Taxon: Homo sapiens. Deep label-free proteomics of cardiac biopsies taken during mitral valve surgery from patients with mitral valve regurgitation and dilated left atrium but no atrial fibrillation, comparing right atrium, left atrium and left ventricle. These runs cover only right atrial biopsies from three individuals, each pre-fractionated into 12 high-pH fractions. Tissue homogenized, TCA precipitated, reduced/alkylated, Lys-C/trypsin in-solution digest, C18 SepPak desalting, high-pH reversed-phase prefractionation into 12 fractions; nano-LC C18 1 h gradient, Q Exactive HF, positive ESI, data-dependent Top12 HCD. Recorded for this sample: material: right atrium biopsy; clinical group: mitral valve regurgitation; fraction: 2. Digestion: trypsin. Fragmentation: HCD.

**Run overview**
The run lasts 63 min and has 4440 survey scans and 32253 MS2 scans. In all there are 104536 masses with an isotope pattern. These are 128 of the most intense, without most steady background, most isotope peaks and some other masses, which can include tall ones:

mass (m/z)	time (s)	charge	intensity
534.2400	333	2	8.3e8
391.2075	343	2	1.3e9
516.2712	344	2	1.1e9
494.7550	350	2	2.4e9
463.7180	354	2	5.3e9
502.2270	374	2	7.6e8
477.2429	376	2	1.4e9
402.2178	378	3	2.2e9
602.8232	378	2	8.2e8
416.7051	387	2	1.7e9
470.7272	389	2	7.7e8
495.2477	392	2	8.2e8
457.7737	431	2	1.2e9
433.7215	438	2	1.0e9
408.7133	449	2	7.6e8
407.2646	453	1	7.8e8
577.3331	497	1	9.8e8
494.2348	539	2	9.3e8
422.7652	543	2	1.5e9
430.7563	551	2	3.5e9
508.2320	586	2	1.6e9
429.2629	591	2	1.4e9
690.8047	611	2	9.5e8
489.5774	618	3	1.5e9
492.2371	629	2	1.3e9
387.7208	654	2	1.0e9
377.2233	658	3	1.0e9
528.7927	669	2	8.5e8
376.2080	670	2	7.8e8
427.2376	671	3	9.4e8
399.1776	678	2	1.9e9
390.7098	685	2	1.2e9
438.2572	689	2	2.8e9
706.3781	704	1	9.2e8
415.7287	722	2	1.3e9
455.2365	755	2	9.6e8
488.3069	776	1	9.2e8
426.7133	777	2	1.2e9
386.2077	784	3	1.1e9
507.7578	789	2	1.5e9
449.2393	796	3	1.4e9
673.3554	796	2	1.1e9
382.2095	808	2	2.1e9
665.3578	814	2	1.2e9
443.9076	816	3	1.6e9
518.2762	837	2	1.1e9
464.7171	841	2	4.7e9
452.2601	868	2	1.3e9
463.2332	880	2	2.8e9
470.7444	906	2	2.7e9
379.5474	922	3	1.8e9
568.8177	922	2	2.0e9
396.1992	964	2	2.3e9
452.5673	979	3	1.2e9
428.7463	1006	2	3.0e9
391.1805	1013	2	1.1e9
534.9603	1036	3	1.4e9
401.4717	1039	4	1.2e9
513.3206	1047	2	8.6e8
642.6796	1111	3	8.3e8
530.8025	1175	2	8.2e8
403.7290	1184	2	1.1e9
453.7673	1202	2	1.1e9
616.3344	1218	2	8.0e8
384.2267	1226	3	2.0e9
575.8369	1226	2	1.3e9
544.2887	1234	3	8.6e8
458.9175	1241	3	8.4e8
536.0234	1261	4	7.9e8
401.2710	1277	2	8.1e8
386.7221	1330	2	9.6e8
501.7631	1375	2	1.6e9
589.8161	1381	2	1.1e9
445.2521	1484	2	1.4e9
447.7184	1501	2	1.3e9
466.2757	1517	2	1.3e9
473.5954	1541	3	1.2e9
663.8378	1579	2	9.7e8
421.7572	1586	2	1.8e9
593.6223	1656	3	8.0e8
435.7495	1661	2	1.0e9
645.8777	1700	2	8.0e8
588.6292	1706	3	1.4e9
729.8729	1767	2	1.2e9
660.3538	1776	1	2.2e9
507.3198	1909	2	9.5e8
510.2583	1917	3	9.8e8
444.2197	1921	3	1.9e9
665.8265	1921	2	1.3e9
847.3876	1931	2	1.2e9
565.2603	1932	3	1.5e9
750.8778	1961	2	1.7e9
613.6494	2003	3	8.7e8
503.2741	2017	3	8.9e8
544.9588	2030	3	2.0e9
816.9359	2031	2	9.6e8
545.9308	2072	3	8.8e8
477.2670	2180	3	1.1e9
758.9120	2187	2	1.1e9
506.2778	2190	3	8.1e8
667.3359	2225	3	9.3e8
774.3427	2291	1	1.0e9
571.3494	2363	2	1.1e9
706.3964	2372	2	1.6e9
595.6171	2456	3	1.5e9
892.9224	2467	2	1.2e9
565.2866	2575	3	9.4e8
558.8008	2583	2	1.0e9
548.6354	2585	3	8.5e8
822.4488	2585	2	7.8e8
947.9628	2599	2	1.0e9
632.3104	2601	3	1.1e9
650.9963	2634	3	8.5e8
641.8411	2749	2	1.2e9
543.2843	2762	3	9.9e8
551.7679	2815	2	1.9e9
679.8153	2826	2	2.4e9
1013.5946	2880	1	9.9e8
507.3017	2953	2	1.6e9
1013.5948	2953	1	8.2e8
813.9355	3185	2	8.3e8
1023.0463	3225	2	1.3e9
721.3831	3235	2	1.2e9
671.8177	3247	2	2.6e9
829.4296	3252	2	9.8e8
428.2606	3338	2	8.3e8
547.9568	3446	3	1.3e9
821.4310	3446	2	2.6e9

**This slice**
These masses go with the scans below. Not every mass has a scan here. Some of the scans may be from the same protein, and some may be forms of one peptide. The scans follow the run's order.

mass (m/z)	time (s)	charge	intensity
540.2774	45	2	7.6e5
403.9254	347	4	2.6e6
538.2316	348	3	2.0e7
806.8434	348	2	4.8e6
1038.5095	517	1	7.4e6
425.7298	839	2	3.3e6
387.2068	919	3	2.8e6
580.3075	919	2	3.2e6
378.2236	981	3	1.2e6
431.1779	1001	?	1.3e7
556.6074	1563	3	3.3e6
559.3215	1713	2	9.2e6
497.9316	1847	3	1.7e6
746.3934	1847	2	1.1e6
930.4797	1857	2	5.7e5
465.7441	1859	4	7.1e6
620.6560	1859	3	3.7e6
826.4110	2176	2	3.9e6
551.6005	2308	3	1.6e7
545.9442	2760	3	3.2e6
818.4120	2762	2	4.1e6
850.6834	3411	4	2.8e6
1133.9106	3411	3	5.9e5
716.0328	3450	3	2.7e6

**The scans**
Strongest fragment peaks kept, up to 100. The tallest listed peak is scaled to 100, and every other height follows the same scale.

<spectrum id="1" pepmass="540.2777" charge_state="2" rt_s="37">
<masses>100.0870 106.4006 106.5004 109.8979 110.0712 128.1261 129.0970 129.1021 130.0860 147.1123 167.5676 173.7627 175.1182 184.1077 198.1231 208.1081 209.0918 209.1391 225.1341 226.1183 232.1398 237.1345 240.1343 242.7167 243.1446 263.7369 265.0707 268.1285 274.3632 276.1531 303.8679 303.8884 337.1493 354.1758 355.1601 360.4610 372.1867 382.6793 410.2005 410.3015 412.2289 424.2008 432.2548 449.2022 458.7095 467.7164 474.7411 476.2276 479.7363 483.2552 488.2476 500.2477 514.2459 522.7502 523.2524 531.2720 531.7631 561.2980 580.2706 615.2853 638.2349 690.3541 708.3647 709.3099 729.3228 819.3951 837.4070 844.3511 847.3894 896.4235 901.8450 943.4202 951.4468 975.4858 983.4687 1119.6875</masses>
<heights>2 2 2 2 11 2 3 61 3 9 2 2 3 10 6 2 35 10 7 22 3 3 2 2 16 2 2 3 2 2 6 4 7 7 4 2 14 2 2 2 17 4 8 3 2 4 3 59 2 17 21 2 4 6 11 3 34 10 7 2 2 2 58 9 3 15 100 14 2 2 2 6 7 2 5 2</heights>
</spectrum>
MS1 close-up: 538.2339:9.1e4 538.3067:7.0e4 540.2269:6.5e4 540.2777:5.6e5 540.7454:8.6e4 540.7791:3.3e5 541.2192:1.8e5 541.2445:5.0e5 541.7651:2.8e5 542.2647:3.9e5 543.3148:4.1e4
Ions assigned: 147.11 (y1 +K), 276.15 (y2 +E), 432.25 (y3 +R), 561.30 (y4 +E), 708.36 (y5 +F), 837.41 (y6 +E), 483.26 (y7++ +K), 243.14 (b2 +NK), 372.19 (b3 +E), 129.10 (y1-H2O), 130.09 (y1-NH3), 690.35 (y5-H2O), 819.40 (y6-H2O), 410.20 (y6-H2O++), 474.74 (y7-NH3++), 225.13 (b2-H2O), 226.12 (b2-NH3), 354.18 (b3-H2O), 355.16 (b3-NH3), 458.71 (b7-NH3++), 531.27 (precursor-H2O++), 531.76 (precursor-NH3++)
Call: NKEFEREK - 99%
Source protein: Isoform 4 of Leucine-rich repeat flightless-interacting protein 1 (LRRFIP1, Q32MZ4-4) (or a close relative)

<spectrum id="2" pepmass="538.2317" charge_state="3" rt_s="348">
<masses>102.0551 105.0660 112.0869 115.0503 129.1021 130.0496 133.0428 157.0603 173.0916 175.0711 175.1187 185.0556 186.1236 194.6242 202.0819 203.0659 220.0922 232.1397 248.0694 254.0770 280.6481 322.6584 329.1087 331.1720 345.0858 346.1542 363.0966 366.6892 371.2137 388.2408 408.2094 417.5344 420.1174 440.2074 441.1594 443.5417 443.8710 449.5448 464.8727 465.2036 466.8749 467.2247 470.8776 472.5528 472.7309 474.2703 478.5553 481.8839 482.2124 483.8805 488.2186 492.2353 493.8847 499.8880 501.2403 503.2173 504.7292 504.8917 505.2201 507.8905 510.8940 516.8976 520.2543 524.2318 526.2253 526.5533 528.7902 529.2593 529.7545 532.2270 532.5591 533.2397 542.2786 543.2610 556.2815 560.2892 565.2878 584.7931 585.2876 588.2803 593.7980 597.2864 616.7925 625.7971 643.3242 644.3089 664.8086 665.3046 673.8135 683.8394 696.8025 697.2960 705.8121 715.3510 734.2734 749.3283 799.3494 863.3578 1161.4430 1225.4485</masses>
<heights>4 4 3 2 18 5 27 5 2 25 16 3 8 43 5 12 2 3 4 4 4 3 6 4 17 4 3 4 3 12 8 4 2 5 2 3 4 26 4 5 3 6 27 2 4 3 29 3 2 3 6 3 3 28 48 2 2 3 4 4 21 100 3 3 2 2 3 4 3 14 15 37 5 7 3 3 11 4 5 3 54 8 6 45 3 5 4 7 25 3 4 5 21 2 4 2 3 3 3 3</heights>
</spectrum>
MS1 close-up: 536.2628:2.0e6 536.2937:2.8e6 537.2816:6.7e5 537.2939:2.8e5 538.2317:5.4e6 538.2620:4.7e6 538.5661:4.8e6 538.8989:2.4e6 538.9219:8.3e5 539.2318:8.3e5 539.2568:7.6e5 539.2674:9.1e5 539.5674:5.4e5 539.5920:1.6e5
Ions assigned: 175.12 (y1 +R), 388.24 (y3 +GR), 194.62 (y3++), 560.29 (y5 +GN(+0.98)), 280.65 (y5++), 331.17 (y6++ +T), 366.69 (y7++ +A), 440.21 (y8++ +M(+15.99)), 504.73 (y9++ +E), 533.24 (y10++ +G), 597.29 (y11++ +K), 625.80 (y12++ +G), 417.53 (y12+++), 705.81 (y13++ +C(+57.02)), 470.88 (y13+++), 749.33 (y14++ +S), 499.89 (y14+++), 203.07 (b2 +DS), 363.10 (b3 +C(+57.02)), 420.12 (b4 +G), 734.27 (b7 +KGE), 441.16 (b8++ +M(+15.99)), 1225.45 (b12), 371.21 (y3-NH3), 543.26 (y5-NH3), 643.32 (y6-H2O), 644.31 (y6-NH3), 322.66 (y6-NH3++), 715.35 (y7-NH3), 408.21 (y8-CH4SO++), 472.73 (y9-CH4SO++), 501.24 (y10-CH4SO++), 524.23 (y10-H2O++), 565.29 (y11-CH4SO++), 588.28 (y11-H2O++), 593.80 (y12-CH4SO++), 616.79 (y12-H2O++), 673.81 (y13-CH4SO++), 696.80 (y13-H2O++), 697.30 (y13-NH3++), 185.06 (b2-H2O), 345.09 (b3-H2O), 1161.44 (b12-CH4SO), 175.07 (a2), 516.90 (precursor-CH4SO+++), 532.23 (precursor-H2O+++), 532.56 (precursor-NH3+++), 346.15 (internal C(+57.02)GK), 102.06 (immonium E), 112.09 (immonium R-NH3), 133.04 (immonium C(cam))
Call: DSC(+57.02)GKGEM(+15.99)ATGN(+0.98)GRR - 99%
Source protein: Prefoldin subunit 3 (VBP1, P61758)

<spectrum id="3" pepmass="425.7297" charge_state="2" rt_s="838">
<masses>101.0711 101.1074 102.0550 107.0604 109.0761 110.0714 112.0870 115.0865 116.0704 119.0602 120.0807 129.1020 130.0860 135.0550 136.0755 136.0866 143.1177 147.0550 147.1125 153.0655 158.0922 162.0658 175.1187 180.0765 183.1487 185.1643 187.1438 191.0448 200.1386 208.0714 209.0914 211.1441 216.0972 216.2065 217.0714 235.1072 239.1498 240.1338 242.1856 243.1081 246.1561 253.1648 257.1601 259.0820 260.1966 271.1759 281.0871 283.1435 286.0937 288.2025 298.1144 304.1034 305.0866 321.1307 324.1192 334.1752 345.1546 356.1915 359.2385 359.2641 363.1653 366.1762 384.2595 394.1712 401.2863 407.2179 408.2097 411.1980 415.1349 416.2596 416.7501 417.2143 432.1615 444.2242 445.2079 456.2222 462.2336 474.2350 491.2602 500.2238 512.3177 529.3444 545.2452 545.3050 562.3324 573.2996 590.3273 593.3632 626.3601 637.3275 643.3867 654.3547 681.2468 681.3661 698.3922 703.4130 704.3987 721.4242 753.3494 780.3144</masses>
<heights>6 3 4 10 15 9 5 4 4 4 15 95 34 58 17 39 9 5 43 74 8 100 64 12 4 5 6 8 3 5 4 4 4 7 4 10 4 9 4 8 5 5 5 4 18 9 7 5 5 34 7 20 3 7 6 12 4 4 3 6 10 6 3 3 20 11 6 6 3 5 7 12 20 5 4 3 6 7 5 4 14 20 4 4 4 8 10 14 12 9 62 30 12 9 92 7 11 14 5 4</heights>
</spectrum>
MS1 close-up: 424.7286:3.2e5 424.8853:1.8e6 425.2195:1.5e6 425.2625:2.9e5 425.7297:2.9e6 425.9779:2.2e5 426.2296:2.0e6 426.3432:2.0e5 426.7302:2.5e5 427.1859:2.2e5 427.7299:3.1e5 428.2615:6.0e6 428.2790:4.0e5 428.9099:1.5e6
Ions assigned: no assignments
Call: no reliable match
Some peaks fit a peptide that may have been co-isolated: KQSFVLK (2+, m/z 425.26): 147.11 (y1), 257.16 (b2), 260.20 (y2), 359.26 (y3), 491.26 (b4), 590.33 (b5), 593.36 (y5), 703.41 (b6), 721.42 (y6)

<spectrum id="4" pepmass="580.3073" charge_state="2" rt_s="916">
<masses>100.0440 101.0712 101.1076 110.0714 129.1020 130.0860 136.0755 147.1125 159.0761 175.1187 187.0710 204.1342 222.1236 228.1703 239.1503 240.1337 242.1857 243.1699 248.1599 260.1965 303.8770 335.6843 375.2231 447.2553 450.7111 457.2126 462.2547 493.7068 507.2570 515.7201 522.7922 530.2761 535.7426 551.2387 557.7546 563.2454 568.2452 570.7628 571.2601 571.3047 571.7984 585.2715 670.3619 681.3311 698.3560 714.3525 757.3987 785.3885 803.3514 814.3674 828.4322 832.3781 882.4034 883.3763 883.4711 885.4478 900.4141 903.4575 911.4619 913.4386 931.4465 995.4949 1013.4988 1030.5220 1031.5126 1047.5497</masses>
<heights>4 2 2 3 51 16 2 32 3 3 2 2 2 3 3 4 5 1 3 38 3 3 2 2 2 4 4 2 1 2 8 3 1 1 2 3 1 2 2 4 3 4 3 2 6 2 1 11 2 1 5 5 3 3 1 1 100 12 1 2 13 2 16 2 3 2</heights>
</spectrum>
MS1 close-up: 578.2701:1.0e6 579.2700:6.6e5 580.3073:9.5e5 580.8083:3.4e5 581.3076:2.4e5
Ions assigned: 147.11 (y1 +K), 260.20 (y2 +L), 375.22 (y3 +D), 462.25 (y4 +S), 522.79 (y9++), 187.07 (b2 +DA), 457.21 (b4 +NR), 585.27 (b5 +Q), 698.36 (b6 +I), 785.39 (b7 +S), 900.41 (b8 +D), 450.71 (b8++), 1013.50 (b9 +L), 507.26 (b9++), 129.10 (y1-H2O), 130.09 (y1-NH3), 242.19 (y2-H2O), 243.17 (y2-NH3), 568.25 (b5-NH3), 681.33 (b6-NH3), 882.40 (b8-H2O), 995.49 (b9-H2O), 159.08 (a2), 670.36 (a6), 757.40 (a7), 571.30 (precursor-H2O++), 571.80 (precursor-NH3++), 101.07 (immonium Q), 101.11 (immonium K)
Call: DANRQISDLK - 99%
Source protein: Isoform 4 of Leucine-rich repeat flightless-interacting protein 1 (LRRFIP1, Q32MZ4-4)

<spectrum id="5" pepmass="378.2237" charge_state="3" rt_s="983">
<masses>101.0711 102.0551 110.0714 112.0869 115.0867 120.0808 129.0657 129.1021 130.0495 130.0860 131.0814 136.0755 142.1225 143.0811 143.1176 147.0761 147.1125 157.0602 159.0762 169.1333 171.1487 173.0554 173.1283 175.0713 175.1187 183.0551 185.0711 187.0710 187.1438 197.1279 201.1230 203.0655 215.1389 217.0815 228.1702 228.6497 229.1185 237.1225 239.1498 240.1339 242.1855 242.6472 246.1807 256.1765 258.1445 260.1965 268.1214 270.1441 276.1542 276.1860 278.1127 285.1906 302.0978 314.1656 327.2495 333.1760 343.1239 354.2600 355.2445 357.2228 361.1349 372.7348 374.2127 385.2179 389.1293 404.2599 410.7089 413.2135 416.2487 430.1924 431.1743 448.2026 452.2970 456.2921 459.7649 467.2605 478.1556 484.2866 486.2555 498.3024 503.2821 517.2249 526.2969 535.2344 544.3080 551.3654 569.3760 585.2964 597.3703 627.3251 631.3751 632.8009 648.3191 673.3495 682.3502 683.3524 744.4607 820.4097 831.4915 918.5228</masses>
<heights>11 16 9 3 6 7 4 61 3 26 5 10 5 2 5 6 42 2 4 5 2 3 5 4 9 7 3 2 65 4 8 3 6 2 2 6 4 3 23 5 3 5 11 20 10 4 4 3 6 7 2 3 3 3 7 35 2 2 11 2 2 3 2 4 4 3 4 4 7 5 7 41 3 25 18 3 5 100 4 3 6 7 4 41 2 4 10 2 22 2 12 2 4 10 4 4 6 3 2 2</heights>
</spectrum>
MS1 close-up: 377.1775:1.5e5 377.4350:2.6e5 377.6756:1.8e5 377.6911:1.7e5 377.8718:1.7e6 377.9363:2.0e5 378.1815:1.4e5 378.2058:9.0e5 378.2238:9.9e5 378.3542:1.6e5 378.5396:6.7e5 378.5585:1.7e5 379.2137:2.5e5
Ions assigned: 147.11 (y1 +K), 246.18 (y2 +V), 503.28 (y4 +QE), 631.38 (y5 +K), 744.46 (y6 +L), 372.73 (y6++), 831.49 (y7 +S), 416.25 (y7++), 918.52 (y8 +S), 459.76 (y8++), 215.14 (b2 +TI), 129.10 (y1-H2O), 130.09 (y1-NH3), 228.17 (y2-H2O), 486.26 (y4-NH3), 197.13 (b2-H2O), 187.14 (a2), 101.07 (immonium Q), 102.06 (immonium E)
Call: TISSLKQEVK - 99%
Source protein: GRIP1-associated protein 1 (GRIPAP1, Q4V328)

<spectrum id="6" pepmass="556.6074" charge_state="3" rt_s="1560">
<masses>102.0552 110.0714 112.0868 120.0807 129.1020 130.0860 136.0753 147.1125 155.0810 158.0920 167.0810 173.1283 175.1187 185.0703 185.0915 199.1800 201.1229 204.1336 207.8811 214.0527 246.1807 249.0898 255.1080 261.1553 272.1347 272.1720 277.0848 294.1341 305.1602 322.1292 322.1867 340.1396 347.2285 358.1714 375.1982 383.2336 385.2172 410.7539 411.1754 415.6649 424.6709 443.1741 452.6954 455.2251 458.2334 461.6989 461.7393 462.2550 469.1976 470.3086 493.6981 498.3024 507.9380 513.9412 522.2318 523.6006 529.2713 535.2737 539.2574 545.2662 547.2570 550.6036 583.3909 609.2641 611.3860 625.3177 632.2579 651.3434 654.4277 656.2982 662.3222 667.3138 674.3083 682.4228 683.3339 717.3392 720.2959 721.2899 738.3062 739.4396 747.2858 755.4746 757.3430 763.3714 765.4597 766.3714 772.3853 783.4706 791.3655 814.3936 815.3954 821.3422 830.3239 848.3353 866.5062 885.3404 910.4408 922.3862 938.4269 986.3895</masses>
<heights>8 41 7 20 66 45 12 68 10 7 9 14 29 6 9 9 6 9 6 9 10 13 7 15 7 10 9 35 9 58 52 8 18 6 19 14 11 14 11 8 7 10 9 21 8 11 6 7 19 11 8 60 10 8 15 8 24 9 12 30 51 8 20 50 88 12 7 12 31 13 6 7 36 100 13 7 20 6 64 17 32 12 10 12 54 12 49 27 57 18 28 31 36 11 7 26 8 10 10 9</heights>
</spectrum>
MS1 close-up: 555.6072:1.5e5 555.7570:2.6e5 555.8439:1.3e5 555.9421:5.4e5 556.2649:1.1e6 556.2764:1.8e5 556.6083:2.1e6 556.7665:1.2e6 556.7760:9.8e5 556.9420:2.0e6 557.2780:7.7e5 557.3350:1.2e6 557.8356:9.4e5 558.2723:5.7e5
Ions assigned: 147.11 (y1 +K), 204.13 (y2 +G), 261.16 (y3 +G), 375.20 (y4 +N), 522.23 (y5 +M(+15.99)), 609.26 (y6 +S), 738.31 (y7 +E), 885.34 (y8 +M(+15.99)), 443.17 (y8++), 986.39 (y9 +T), 493.70 (y9++), 272.13 (b2 +DR), 385.22 (b3 +L), 498.30 (b4 +L), 611.39 (b5 +L), 682.42 (b6 +A), 783.47 (b7 +T), 129.10 (y1-H2O), 130.09 (y1-NH3), 358.17 (y4-NH3), 458.23 (y5-CH4SO), 545.27 (y6-CH4SO), 674.31 (y7-CH4SO), 720.30 (y7-H2O), 821.34 (y8-CH4SO), 411.18 (y8-CH4SO++), 922.39 (y9-CH4SO), 461.70 (y9-CH4SO++), 255.11 (b2-NH3), 765.46 (b7-H2O), 383.23 (b7-H2O++), 866.51 (b8-CH4SO), 470.31 (a4), 583.39 (a5), 654.43 (a6), 755.47 (a7), 535.27 (precursor-CH4SO+++), 550.60 (precursor-H2O+++), 102.06 (immonium E), 112.09 (immonium R-NH3)
Call: DRLLLATM(+15.99)ESM(+15.99)NGGK - 99%
Source protein: Aldehyde dehydrogenase 1A1 (ALDH1A1, P00352)

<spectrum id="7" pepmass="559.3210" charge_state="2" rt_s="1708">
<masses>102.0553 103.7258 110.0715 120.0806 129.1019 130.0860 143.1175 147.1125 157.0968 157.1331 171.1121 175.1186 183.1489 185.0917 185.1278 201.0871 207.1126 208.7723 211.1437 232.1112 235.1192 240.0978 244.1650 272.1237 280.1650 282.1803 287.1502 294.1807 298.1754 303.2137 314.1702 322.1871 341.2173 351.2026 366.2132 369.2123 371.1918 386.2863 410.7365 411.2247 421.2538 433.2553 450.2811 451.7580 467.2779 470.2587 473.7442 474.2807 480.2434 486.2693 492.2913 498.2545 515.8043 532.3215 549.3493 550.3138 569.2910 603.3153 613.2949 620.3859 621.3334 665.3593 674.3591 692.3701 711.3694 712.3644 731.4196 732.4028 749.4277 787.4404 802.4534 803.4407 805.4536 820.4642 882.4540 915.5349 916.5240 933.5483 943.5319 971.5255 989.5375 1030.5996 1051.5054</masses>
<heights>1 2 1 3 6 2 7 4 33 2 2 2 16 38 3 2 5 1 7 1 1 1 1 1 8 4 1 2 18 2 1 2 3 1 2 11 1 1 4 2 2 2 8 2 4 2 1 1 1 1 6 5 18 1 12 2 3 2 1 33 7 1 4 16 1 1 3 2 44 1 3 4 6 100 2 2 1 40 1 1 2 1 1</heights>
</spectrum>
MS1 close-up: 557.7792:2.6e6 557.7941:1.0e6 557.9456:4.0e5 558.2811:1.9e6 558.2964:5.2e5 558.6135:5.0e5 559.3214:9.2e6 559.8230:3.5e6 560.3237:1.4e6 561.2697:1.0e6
Ions assigned: 147.11 (y1 +K), 303.21 (y2 +R), 450.28 (y3 +F), 549.35 (y4 +V), 620.39 (y5 +A), 749.43 (y6 +E), 820.46 (y7 +A), 410.74 (y7++), 933.55 (y8 +I), 467.28 (y8++), 1030.60 (y9 +P), 515.80 (y9++), 185.09 (b2 +SP), 298.18 (b3 +I), 369.21 (b4 +A), 498.25 (b5 +E), 569.29 (b6 +A), 971.53 (b9 +VFR), 486.27 (b9++), 129.10 (y1-H2O), 130.09 (y1-NH3), 433.26 (y3-NH3), 532.32 (y4-NH3), 731.42 (y6-H2O), 732.40 (y6-NH3), 366.21 (y6-H2O++), 802.45 (y7-H2O), 803.44 (y7-NH3), 915.53 (y8-H2O), 916.52 (y8-NH3), 280.17 (b3-H2O), 351.20 (b4-H2O), 480.24 (b5-H2O), 157.10 (a2), 341.22 (a4), 470.26 (a5), 943.53 (a9), 550.31 (precursor-H2O++), 143.12 (internal AV-CO), 157.13 (internal IA-CO), 171.11 (internal AV), 183.15 (internal PI-CO), 185.13 (internal IA), 201.09 (internal AE), 211.14 (internal PI), 272.12 (internal AEA), 282.18 (internal PIA), 314.17 (internal IAE), 371.19 (internal AEAV), 411.22 (internal PIAE), 474.28 (internal AVFR), 102.06 (immonium E), 120.08 (immonium F)
Call: SPIAEAVFRK - 99%
Source protein: Low molecular weight phosphotyrosine protein phosphatase (ACP1, P24666)

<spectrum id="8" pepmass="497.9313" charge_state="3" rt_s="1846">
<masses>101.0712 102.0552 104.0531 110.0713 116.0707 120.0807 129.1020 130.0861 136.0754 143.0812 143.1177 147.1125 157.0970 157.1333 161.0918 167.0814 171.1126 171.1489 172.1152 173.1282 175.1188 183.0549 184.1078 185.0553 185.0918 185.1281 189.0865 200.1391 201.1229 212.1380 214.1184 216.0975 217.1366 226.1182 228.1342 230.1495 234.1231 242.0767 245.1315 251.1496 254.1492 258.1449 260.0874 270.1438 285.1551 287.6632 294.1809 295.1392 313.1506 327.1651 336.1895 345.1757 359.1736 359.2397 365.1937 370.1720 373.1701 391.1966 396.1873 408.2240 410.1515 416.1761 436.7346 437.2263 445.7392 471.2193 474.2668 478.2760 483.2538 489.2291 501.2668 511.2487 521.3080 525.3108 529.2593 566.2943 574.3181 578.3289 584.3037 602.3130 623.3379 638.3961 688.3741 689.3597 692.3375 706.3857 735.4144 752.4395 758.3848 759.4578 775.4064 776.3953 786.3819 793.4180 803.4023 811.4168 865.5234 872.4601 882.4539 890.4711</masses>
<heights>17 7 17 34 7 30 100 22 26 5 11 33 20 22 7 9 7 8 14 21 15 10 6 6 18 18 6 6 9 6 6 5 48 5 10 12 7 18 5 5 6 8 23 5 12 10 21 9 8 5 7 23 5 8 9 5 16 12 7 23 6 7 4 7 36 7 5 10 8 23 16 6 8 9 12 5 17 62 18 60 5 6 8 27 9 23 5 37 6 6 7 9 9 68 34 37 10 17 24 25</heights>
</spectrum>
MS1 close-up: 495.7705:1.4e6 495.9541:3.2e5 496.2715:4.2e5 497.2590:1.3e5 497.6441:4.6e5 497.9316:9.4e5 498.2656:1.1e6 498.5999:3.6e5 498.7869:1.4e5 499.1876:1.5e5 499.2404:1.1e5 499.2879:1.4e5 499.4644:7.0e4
Ions assigned: 147.11 (y1 +K), 294.18 (y2 +F), 408.22 (y3 +N), 521.31 (y4 +L), 578.33 (y5 +G), 706.39 (y6 +Q), 793.42 (y7 +S), 890.47 (y8 +P), 445.74 (y8++), 230.15 (b2 +TK), 345.18 (b3 +D), 489.23 (b5 +SG), 602.31 (b6 +L), 129.10 (y1-H2O), 130.09 (y1-NH3), 391.20 (y3-NH3), 689.36 (y6-NH3), 775.41 (y7-H2O), 776.40 (y7-NH3), 872.46 (y8-H2O), 436.73 (y8-H2O++), 437.23 (y8-NH3++), 212.14 (b2-H2O), 327.17 (b3-H2O), 471.22 (b5-H2O), 584.30 (b6-H2O), 574.32 (a6), 242.08 (internal DSG-H2O), 258.14 (internal SGL), 260.09 (internal DSG), 285.16 (internal GLN), 295.14 (internal PSQ-H2O), 313.15 (internal PSQ), 370.17 (internal PSQG), 373.17 (internal DSGL), 483.25 (internal PSQGL), 101.07 (immonium Q), 120.08 (immonium F)
Call: TKDSGLPSQGLNFK - 99%
Source protein: Disks large homolog 1 (DLG1, Q12959)

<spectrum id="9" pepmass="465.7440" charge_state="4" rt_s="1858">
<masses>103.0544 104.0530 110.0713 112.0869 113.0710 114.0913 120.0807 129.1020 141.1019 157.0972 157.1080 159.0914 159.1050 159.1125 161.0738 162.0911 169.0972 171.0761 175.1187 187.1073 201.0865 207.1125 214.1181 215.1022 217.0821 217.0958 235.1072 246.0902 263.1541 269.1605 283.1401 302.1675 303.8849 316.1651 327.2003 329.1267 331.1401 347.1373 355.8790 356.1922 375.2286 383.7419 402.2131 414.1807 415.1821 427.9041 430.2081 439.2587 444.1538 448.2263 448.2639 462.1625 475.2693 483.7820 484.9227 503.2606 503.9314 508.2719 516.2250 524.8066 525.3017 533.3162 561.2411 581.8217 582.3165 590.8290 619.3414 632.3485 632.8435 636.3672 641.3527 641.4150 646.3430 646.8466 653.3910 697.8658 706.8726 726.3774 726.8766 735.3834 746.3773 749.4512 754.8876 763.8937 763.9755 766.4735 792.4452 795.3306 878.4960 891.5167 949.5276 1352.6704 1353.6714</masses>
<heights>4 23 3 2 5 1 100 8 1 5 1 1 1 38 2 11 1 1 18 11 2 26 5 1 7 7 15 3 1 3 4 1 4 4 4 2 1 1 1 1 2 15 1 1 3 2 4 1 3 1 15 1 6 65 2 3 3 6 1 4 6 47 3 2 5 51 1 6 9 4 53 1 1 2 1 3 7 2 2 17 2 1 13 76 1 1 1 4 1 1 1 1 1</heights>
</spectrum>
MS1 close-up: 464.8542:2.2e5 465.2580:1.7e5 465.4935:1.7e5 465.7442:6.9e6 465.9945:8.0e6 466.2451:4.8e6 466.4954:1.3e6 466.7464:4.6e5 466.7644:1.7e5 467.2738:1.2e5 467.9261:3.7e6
Ions assigned: 175.12 (y1 +R), 525.30 (y4 +GHR), 263.15 (y4++), 653.39 (y5 +K), 327.20 (y5++), 766.47 (y6 +I), 383.74 (y6++), 448.26 (y7++ +E), 483.78 (y8++ +A), 533.32 (y9++ +V), 355.88 (y9+++), 590.83 (y10++ +D), 641.35 (y11++ +T), 427.90 (y11+++), 706.87 (y12++ +M), 735.38 (y13++ +G), 763.89 (y14++ +G), 235.11 (b2 +FS), 795.33 (b8), 157.11 (y1-H2O), 508.27 (y4-NH3), 636.37 (y5-NH3), 749.45 (y6-NH3), 375.23 (y6-NH3++), 878.50 (y7-NH3), 439.26 (y7-H2O++), 949.53 (y8-NH3), 475.27 (y8-NH3++), 524.81 (y9-NH3++), 581.82 (y10-H2O++), 582.32 (y10-NH3++), 632.35 (y11-H2O++), 632.84 (y11-NH3++), 697.87 (y12-H2O++), 726.38 (y13-H2O++), 726.88 (y13-NH3++), 754.89 (y14-H2O++), 217.10 (b2-H2O), 316.17 (b3-H2O), 430.21 (b5-H2O), 207.11 (a2), 129.10 (internal VG-CO), 157.10 (internal VG), 159.11 (internal SV-CO), 169.10 (internal SV-H2O), 187.11 (internal SV), 201.09 (internal AE), 214.12 (internal VGG), 215.10 (internal DV), 217.08 (internal TD), 246.09 (internal GGM), 347.14 (internal GGMT), 415.18 (internal DVAE), 104.05 (immonium M), 110.07 (immonium H), 112.09 (immonium R-NH3), 120.08 (immonium F)
Call: FSVGGMTDVAEIKGHRR - 99%
Source protein: Lon protease homolog, mitochondrial (LONP1, P36776)

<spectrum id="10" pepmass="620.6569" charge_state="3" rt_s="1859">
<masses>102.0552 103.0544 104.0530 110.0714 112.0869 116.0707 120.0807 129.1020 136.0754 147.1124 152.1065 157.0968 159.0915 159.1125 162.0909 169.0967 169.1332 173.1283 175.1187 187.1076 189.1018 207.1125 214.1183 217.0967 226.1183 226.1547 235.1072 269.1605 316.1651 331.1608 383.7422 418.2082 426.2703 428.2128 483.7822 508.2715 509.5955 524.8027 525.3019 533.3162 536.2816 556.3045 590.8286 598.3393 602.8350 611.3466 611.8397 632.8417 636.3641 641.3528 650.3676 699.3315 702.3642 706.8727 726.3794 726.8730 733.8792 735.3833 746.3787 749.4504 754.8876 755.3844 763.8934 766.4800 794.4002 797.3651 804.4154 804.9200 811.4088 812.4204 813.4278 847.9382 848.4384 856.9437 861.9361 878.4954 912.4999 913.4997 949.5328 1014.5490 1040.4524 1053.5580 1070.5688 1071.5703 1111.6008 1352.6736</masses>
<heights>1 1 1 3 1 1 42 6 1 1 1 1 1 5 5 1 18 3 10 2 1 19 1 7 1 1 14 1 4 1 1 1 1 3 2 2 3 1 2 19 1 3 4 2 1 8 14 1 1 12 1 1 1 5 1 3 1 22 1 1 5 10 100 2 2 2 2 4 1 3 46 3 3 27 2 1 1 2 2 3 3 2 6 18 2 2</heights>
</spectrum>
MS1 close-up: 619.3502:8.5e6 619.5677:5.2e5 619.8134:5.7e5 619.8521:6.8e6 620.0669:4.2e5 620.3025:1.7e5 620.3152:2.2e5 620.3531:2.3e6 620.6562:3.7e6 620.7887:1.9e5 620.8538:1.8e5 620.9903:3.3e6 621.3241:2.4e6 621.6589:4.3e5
Same neutral mass as scan 9, at another charge and at about the same time. Shared peaks include that scan's y6++, y8++, y9++, y10++, y11++, y12++, y13++ and y14++.
Ions assigned: 175.12 (y1 +R), 525.30 (y4 +GHR), 766.48 (y6 +IK), 383.74 (y6++), 483.78 (y8++ +AE), 533.32 (y9++ +V), 590.83 (y10++ +D), 641.35 (y11++ +T), 706.87 (y12++ +M), 735.38 (y13++ +G), 763.89 (y14++ +G), 509.60 (y14+++), 813.43 (y15++ +V), 856.94 (y16++ +S), 235.11 (b2 +FS), 508.27 (y4-NH3), 636.36 (y5-NH3), 749.45 (y6-NH3), 878.50 (y7-NH3), 949.53 (y8-NH3), 524.80 (y9-NH3++), 632.84 (y11-NH3++), 726.38 (y13-H2O++), 726.87 (y13-NH3++), 754.89 (y14-H2O++), 755.38 (y14-NH3++), 804.42 (y15-H2O++), 804.92 (y15-NH3++), 847.94 (y16-H2O++), 848.44 (y16-NH3++), 217.10 (b2-H2O), 316.17 (b3-H2O), 207.11 (a2), 129.10 (internal VG-CO), 157.10 (internal VG), 159.11 (internal SV-CO), 169.10 (internal SV-H2O), 187.11 (internal SV), 214.12 (internal VGG), 102.06 (immonium E), 104.05 (immonium M), 110.07 (immonium H), 112.09 (immonium R-NH3), 120.08 (immonium F)
Call: FSVGGMTDVAEIKGHRR - 99%
Source protein: Lon protease homolog, mitochondrial (LONP1, P36776)

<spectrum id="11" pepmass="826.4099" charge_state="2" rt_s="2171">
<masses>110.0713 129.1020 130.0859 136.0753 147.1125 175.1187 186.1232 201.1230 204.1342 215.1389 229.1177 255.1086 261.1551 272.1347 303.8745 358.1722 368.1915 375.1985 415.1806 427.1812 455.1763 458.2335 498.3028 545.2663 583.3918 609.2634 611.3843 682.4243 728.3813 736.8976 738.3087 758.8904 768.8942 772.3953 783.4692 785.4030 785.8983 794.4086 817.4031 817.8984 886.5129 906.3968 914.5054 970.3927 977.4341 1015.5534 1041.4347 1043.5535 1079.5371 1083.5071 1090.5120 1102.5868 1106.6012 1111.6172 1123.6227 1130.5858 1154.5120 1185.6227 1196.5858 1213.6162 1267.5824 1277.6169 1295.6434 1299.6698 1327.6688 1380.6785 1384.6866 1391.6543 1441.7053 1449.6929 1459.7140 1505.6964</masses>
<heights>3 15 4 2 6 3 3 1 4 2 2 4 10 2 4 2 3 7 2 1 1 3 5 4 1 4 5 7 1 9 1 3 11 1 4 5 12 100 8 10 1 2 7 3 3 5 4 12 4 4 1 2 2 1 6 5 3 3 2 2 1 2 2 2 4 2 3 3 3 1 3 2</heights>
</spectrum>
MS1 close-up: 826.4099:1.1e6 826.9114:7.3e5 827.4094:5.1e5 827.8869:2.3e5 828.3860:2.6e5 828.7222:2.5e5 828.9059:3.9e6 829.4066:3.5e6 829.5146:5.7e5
Compared with scan 6, the neutral mass is about 16.00 Da lighter. Recurring here: that scan's b6, b7, y1, y2, y3, y4, y6 and y7. Moved by the same mass: that scan's y9 to 970.39.
Ions assigned: 147.11 (y1 +K), 204.13 (y2 +G), 261.16 (y3 +G), 375.20 (y4 +N), 609.26 (y6 +SM(+15.99)), 738.31 (y7 +E), 970.39 (y9 +TM), 1041.43 (y10 +A), 1154.51 (y11 +L), 1267.58 (y12 +L), 1380.68 (y13 +L), 768.89 (y14++ +R), 272.13 (b2 +DR), 498.30 (b4 +LL), 611.38 (b5 +L), 682.42 (b6 +A), 783.47 (b7 +T), 914.51 (b8 +M), 1043.55 (b9 +E), 1130.59 (b10 +S), 1277.62 (b11 +M(+15.99)), 1391.65 (b12 +N), 1505.70 (b14 +GG), 129.10 (y1-H2O), 130.09 (y1-NH3), 186.12 (y2-H2O), 358.17 (y4-NH3), 458.23 (y5-CH4SO), 545.27 (y6-CH4SO), 906.40 (y9-CH4SO), 977.43 (y10-CH4SO), 1090.51 (y11-CH4SO), 736.90 (y14-CH4SO++), 255.11 (b2-NH3), 368.19 (b3-NH3), 1213.62 (b11-CH4SO), 1327.67 (b12-CH4SO), 1384.69 (b13-CH4SO), 1441.71 (b14-CH4SO), 583.39 (a5), 886.51 (a8), 1015.55 (a9), 1102.59 (a10), 794.41 (precursor-CH4SO++), 817.40 (precursor-H2O++), 817.90 (precursor-NH3++)
Call: DRLLLATMESM(+15.99)NGGK - 99%
Source protein: Aldehyde dehydrogenase 1A1 (ALDH1A1, P00352)

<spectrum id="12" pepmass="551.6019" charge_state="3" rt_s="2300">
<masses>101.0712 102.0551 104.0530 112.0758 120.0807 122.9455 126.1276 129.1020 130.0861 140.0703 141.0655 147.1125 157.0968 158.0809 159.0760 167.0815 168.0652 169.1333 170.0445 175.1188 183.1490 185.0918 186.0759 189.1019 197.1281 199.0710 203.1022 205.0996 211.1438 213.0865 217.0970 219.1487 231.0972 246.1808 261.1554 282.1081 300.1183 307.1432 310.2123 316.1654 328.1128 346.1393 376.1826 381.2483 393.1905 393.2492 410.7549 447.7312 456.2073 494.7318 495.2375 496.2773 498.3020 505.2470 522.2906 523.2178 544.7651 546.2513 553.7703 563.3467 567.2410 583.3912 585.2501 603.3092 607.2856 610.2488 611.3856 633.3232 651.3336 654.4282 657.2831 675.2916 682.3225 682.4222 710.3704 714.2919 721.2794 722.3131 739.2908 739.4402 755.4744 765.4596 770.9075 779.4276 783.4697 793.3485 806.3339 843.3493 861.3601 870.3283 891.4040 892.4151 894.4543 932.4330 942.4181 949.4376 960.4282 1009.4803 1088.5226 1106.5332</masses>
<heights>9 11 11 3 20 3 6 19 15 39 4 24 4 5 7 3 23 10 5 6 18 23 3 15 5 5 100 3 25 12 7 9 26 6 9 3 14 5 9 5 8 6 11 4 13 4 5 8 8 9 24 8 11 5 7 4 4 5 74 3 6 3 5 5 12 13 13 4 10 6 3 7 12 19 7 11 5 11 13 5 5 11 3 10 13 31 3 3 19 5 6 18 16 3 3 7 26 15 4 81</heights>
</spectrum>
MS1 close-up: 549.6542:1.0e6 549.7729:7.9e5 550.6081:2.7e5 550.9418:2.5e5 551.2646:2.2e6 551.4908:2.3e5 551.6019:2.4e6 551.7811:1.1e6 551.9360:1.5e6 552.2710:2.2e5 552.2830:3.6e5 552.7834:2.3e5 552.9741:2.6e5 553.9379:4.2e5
Relative to scan 11, this peptide measures about 0.98 Da heavier. Shared peaks include scan 11's b4, b5, b6, b7, y1 and y3. Moved by the same mass: that scan's y4 to 376.18, y6 to 610.25, y7 to 739.29.
Ions assigned: 147.11 (y1 +K), 261.16 (y3 +GG), 376.18 (y4 +N(+0.98)), 523.22 (y5 +M(+15.99)), 610.25 (y6 +S), 739.29 (y7 +E), 870.33 (y8 +M), 498.30 (b4), 611.39 (b5 +L), 682.42 (b6 +A), 783.47 (b7 +T), 129.10 (y1-H2O), 130.09 (y1-NH3), 546.25 (y6-CH4SO), 675.29 (y7-CH4SO), 721.28 (y7-H2O), 806.33 (y8-CH4SO), 765.46 (b7-H2O), 583.39 (a5), 654.43 (a6), 755.47 (a7), 102.06 (immonium E), 104.05 (immonium M)
Call: DRLLLATMESM(+15.99)N(+0.98)GGK - 99%
Source protein: Aldehyde dehydrogenase 1A1 (ALDH1A1, P00352)

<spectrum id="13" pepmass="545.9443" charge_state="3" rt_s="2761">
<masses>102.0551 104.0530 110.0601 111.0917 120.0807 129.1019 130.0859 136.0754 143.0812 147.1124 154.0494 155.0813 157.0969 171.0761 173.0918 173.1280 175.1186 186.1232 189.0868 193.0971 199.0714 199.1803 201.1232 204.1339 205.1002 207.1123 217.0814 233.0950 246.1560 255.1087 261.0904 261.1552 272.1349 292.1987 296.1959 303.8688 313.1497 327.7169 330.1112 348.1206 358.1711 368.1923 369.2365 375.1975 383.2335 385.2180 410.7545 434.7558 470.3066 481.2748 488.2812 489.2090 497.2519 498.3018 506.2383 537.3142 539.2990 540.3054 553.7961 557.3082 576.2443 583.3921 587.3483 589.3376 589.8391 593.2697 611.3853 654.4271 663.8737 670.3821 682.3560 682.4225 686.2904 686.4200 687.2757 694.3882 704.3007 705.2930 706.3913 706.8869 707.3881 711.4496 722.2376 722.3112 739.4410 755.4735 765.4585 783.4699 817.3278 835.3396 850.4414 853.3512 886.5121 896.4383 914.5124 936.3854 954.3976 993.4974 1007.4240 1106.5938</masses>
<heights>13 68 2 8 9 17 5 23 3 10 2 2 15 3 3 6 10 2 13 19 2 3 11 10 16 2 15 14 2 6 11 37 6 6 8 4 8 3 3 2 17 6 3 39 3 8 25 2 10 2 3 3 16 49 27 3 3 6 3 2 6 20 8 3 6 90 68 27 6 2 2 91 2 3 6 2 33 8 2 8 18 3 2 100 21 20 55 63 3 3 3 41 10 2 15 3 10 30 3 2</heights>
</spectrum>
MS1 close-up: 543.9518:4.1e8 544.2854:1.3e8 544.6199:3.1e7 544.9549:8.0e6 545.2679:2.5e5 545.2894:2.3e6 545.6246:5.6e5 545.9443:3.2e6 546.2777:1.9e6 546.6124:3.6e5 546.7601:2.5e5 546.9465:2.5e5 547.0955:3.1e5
Against scan 11, the neutral mass is about 15.99 Da lighter. The peaks in common include that scan's b5, b6, b7, b8, y1, y2, y3 and y4. Shifted by that mass: scan 11's y6 to 593.27, y7 to 722.31, y9 to 954.40.
Ions assigned: 147.11 (y1 +K), 204.13 (y2 +G), 261.16 (y3 +G), 375.20 (y4 +N), 506.24 (y5 +M), 593.27 (y6 +S), 722.31 (y7 +E), 853.35 (y8 +M), 954.40 (y9 +T), 272.13 (b2 +DR), 385.22 (b3 +L), 498.30 (b4 +L), 611.39 (b5 +L), 682.42 (b6 +A), 783.47 (b7 +T), 914.51 (b8 +M), 129.10 (y1-H2O), 130.09 (y1-NH3), 186.12 (y2-H2O), 358.17 (y4-NH3), 489.21 (y5-NH3), 576.24 (y6-NH3), 704.30 (y7-H2O), 835.34 (y8-H2O), 936.39 (y9-H2O), 1007.42 (y10-H2O), 255.11 (b2-NH3), 368.19 (b3-NH3), 481.27 (b4-NH3), 765.46 (b7-H2O), 383.23 (b7-H2O++), 470.31 (a4), 583.39 (a5), 654.43 (a6), 755.47 (a7), 886.51 (a8), 155.08 (internal AT-H2O), 173.09 (internal AT), 189.09 (internal ES-CO), 199.07 (internal ES-H2O), 205.10 (internal TM-CO), 217.08 (internal ES), 233.10 (internal TM), 261.09 (internal ME), 330.11 (internal MES-H2O), 348.12 (internal MES), 102.06 (immonium E), 104.05 (immonium M)
Call: DRLLLATMESMNGGK - 99%
Source protein: Aldehyde dehydrogenase 1A1 (ALDH1A1, P00352)
Likely also present: LLHDSGLNVVVLEAR (3+, m/z 545.65): 175.12 (y1), 246.16 (y2), 488.28 (y4), 587.35 (y5), 686.42 (y6), 850.44 (b8)

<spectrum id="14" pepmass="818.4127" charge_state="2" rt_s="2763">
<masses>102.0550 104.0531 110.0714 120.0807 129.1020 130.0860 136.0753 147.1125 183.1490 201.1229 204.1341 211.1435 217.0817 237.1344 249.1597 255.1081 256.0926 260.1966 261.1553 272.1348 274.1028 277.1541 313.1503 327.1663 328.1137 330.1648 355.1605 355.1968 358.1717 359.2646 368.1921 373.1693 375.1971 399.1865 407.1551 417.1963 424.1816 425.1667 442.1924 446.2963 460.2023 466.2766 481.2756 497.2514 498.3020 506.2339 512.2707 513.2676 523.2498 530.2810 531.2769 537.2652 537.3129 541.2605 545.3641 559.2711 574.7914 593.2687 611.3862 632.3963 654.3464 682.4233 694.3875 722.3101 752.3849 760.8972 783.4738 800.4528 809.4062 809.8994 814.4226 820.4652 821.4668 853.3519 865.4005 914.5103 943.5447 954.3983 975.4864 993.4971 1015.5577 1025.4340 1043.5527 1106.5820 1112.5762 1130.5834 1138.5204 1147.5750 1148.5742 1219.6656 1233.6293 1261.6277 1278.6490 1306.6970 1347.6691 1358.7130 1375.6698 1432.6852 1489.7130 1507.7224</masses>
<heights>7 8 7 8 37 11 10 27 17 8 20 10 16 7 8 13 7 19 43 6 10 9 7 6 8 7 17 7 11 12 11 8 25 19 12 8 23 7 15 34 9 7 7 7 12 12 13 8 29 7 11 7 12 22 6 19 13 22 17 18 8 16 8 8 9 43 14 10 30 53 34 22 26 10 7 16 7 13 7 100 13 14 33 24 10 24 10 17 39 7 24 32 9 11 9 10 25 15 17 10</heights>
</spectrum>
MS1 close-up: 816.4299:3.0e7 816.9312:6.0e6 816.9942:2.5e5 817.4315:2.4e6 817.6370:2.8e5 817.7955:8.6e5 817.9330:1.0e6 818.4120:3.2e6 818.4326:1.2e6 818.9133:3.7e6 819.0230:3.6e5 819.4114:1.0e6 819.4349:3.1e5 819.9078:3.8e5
Same neutral mass as scan 13, at another charge and at about the same time. Shared peaks include scan 13's y2, y3, y4, y5, y6, y7, y8 and y9.
Ions assigned: 147.11 (y1 +K), 204.13 (y2 +G), 261.16 (y3 +G), 375.20 (y4 +N), 506.23 (y5 +M), 593.27 (y6 +S), 722.31 (y7 +E), 853.35 (y8 +M), 954.40 (y9 +T), 1025.43 (y10 +A), 1138.52 (y11 +L), 760.90 (y14++ +RLL), 272.13 (b2 +DR), 498.30 (b4 +LL), 611.39 (b5 +L), 682.42 (b6 +A), 783.47 (b7 +T), 914.51 (b8 +M), 1043.55 (b9 +E), 1130.58 (b10 +S), 1261.63 (b11 +M), 1375.67 (b12 +N), 1432.69 (b13 +G), 1489.71 (b14 +G), 129.10 (y1-H2O), 130.09 (y1-NH3), 358.17 (y4-NH3), 1347.67 (y13-NH3), 752.38 (y14-NH3++), 255.11 (b2-NH3), 368.19 (b3-NH3), 481.28 (b4-NH3), 1112.58 (b10-H2O), 1015.56 (a9), 1233.63 (a11), 809.41 (precursor-H2O++), 809.90 (precursor-NH3++), 217.08 (internal ES), 102.06 (immonium E), 104.05 (immonium M)
Call: DRLLLATMESMNGGK - 99%
Source protein: Aldehyde dehydrogenase 1A1 (ALDH1A1, P00352)

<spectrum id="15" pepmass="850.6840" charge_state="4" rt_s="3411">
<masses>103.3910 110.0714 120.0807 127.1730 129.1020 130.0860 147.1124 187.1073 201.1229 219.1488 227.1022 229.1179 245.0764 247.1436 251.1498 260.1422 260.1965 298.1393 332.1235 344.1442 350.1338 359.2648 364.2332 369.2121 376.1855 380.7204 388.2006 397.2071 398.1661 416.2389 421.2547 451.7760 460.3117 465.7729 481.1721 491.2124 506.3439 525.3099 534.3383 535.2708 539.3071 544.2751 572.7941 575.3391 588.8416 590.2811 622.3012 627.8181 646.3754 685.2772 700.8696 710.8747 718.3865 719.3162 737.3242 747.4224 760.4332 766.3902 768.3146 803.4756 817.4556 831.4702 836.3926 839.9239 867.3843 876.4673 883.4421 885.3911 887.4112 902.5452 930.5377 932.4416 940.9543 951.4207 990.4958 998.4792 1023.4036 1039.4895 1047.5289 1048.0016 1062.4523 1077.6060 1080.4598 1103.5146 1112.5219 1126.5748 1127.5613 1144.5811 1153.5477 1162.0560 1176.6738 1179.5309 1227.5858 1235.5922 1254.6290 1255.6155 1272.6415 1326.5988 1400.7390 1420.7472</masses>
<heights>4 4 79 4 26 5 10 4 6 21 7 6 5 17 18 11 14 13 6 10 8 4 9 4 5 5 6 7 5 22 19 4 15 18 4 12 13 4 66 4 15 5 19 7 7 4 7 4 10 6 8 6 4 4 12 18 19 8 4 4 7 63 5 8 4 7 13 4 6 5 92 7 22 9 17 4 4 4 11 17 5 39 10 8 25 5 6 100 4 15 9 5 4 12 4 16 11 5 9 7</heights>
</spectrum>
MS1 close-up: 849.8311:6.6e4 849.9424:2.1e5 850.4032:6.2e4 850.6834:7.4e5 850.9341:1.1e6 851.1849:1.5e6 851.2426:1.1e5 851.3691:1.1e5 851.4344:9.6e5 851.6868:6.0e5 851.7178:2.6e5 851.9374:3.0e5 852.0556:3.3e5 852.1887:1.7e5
Ions assigned: 147.11 (y1 +K), 260.20 (y2 +L), 359.26 (y3 +V), 460.31 (y4 +T), 575.34 (y5 +D), 646.38 (y6 +A), 747.42 (y7 +T), 876.47 (y8 +E), 1047.53 (y10 +GN), 1144.58 (y11 +P), 572.79 (y11++), 1272.64 (y12 +Q), 1400.74 (y13 +K), 700.87 (y13++), 766.39 (y14++ +M), 839.92 (y15++ +F), 883.44 (y16++ +S), 940.95 (y17++ +D), 1048.00 (y19++ +DV), 1112.52 (y20++ +E), 1162.06 (y21++ +V), 1235.59 (y22++ +F), 251.15 (b2 +LH), 364.23 (b3 +L), 421.25 (b4 +G), 534.34 (b5 +I), 760.43 (b7 +PE), 380.72 (b7++), 831.47 (b8 +A), 416.24 (b8++), 930.54 (b9 +V), 465.77 (b9++), 1077.61 (b10 +F), 539.31 (b10++), 1176.67 (b11 +V), 588.84 (b11++), 1420.75 (b13 +ED), 710.87 (b13++), 129.10 (y1-H2O), 130.09 (y1-NH3), 1126.57 (y11-H2O), 1127.56 (y11-NH3), 1254.63 (y12-H2O), 1255.62 (y12-NH3), 627.82 (y12-H2O++), 932.44 (y17-NH3++), 1039.49 (y19-NH3++), 1103.51 (y20-H2O++), 1153.55 (y21-NH3++), 506.34 (a5), 803.48 (a8), 902.55 (a9), 201.12 (internal TV), 219.15 (internal VF-CO), 227.10 (internal PE), 229.12 (internal VE), 245.08 (internal ED), 247.14 (internal VF), 260.14 (internal MK), 298.14 (internal PEA), 332.12 (internal DSF-H2O), 344.14 (internal VED), 350.13 (internal DSF), 376.19 (internal FVE), 388.20 (internal MKQ), 397.21 (internal GIPE), 398.17 (internal PGNE), 481.17 (internal DSFM), 491.21 (internal FVED), 535.27 (internal FMKQ), 544.28 (internal PEAVF), 110.07 (immonium H), 120.08 (immonium F)
Call: LHLGIPEAVFVEDVDSFMKQPGNETADTVLK - 99%
Source protein: Prefoldin subunit 3 (VBP1, P61758)

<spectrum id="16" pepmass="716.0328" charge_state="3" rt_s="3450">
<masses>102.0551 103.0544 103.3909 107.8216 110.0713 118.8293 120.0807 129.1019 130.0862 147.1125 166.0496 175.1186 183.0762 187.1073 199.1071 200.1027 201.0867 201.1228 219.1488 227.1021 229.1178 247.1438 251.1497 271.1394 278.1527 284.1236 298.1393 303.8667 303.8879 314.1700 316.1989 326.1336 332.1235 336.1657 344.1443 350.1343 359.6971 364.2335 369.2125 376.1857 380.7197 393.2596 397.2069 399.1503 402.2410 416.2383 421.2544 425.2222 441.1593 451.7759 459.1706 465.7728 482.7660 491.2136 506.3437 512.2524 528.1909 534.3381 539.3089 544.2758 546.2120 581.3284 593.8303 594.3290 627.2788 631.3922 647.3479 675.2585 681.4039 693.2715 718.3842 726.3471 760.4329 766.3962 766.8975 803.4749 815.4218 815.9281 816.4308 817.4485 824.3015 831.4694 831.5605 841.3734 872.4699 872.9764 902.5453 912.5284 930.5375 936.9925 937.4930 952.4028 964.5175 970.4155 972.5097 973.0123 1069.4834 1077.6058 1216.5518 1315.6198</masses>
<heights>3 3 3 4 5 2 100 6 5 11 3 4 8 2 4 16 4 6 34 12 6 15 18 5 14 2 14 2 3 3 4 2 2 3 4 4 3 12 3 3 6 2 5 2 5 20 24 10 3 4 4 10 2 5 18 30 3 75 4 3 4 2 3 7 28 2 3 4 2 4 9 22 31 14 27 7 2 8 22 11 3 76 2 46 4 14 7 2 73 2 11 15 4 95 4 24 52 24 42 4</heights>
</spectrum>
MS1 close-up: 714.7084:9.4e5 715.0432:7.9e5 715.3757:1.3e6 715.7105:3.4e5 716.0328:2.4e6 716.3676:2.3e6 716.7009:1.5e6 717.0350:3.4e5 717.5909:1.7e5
Relative to scan 15, this peptide measures about 1253.63 Da lighter. The peaks in common include scan 15's b7++, b8, b8++, b9, b9++, b10, b10++ and y1.
Ions assigned: 147.11 (y1 +K), 278.15 (y2 +M), 425.22 (y3 +F), 512.25 (y4 +S), 627.28 (y5 +D), 726.35 (y6 +V), 841.37 (y7 +D), 970.42 (y8 +E), 1069.48 (y9 +V), 1216.55 (y10 +F), 1315.62 (y11 +V), 251.15 (b2 +LH), 364.23 (b3 +L), 421.25 (b4 +G), 534.34 (b5 +I), 631.39 (b6 +P), 316.20 (b6++), 760.43 (b7 +E), 380.72 (b7++), 831.47 (b8 +A), 416.24 (b8++), 930.54 (b9 +V), 465.77 (b9++), 1077.61 (b10 +F), 539.31 (b10++), 129.10 (y1-H2O), 130.09 (y1-NH3), 952.40 (y8-H2O), 912.53 (b9-H2O), 393.26 (a4), 506.34 (a5), 803.47 (a8), 902.55 (a9), 183.08 (internal EA-H2O), 199.11 (internal PE-CO), 201.09 (internal EA), 201.12 (internal VE-CO), 219.15 (internal VF-CO), 227.10 (internal PE), 229.12 (internal VE), 247.14 (internal VF), 298.14 (internal PEA), 326.13 (internal VED-H2O), 332.12 (internal DSF-H2O), 344.14 (internal VED), 350.13 (internal DSF), 376.19 (internal FVE), 397.21 (internal GIPE), 459.17 (internal EDVD), 491.21 (internal FVED), 544.28 (internal PEAVF), 102.06 (immonium E), 110.07 (immonium H), 120.08 (immonium F)
Call: LHLGIPEAVFVEDVDSFMK - 99%
Source protein: Prefoldin subunit 3 (VBP1, P61758)

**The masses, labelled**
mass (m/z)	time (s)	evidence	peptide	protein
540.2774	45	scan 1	NKEFEREK	LRRFIP1 (or a close relative)
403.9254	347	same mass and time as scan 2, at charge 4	DSC(+57.02)GKGEM(+15.99)ATGN(+0.98)GRR	VBP1
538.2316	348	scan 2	DSC(+57.02)GKGEM(+15.99)ATGN(+0.98)GRR	VBP1
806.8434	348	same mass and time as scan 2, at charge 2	DSC(+57.02)GKGEM(+15.99)ATGN(+0.98)GRR	VBP1
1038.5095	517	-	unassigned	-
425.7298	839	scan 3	unassigned	-
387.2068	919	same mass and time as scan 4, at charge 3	DANRQISDLK	LRRFIP1
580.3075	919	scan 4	DANRQISDLK	LRRFIP1
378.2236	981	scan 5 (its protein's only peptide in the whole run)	TISSLKQEVK	GRIPAP1 (rests on one peptide)
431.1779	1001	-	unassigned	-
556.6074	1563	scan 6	DRLLLATM(+15.99)ESM(+15.99)NGGK	ALDH1A1
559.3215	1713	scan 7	SPIAEAVFRK	ACP1
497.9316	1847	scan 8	TKDSGLPSQGLNFK	DLG1
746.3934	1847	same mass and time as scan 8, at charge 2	TKDSGLPSQGLNFK	DLG1
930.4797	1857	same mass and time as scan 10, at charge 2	FSVGGMTDVAEIKGHRR	LONP1
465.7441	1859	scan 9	FSVGGMTDVAEIKGHRR	LONP1
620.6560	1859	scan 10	FSVGGMTDVAEIKGHRR	LONP1
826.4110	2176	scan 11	DRLLLATMESM(+15.99)NGGK	ALDH1A1
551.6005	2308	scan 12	DRLLLATMESM(+15.99)N(+0.98)GGK	ALDH1A1
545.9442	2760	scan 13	DRLLLATMESMNGGK	ALDH1A1
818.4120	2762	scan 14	DRLLLATMESMNGGK	ALDH1A1
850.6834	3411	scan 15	LHLGIPEAVFVEDVDSFMKQPGNETADTVLK	VBP1
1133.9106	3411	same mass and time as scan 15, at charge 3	LHLGIPEAVFVEDVDSFMKQPGNETADTVLK	VBP1
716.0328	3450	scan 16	LHLGIPEAVFVEDVDSFMK	VBP1

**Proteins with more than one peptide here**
- Scans 1 and 4: 2 peptides of Isoform 4 of Leucine-rich repeat flightless-interacting protein 1 (LRRFIP1, Q32MZ4-4). These scans cover residues 345-352 and 544-553 of its 640 residues. 1 of the peptides could also come from a close relative.
- Scans 2, 15 and 16: 3 peptides of Prefoldin subunit 3 (VBP1, P61758). These scans cover residues 6-51 of its 197 residues.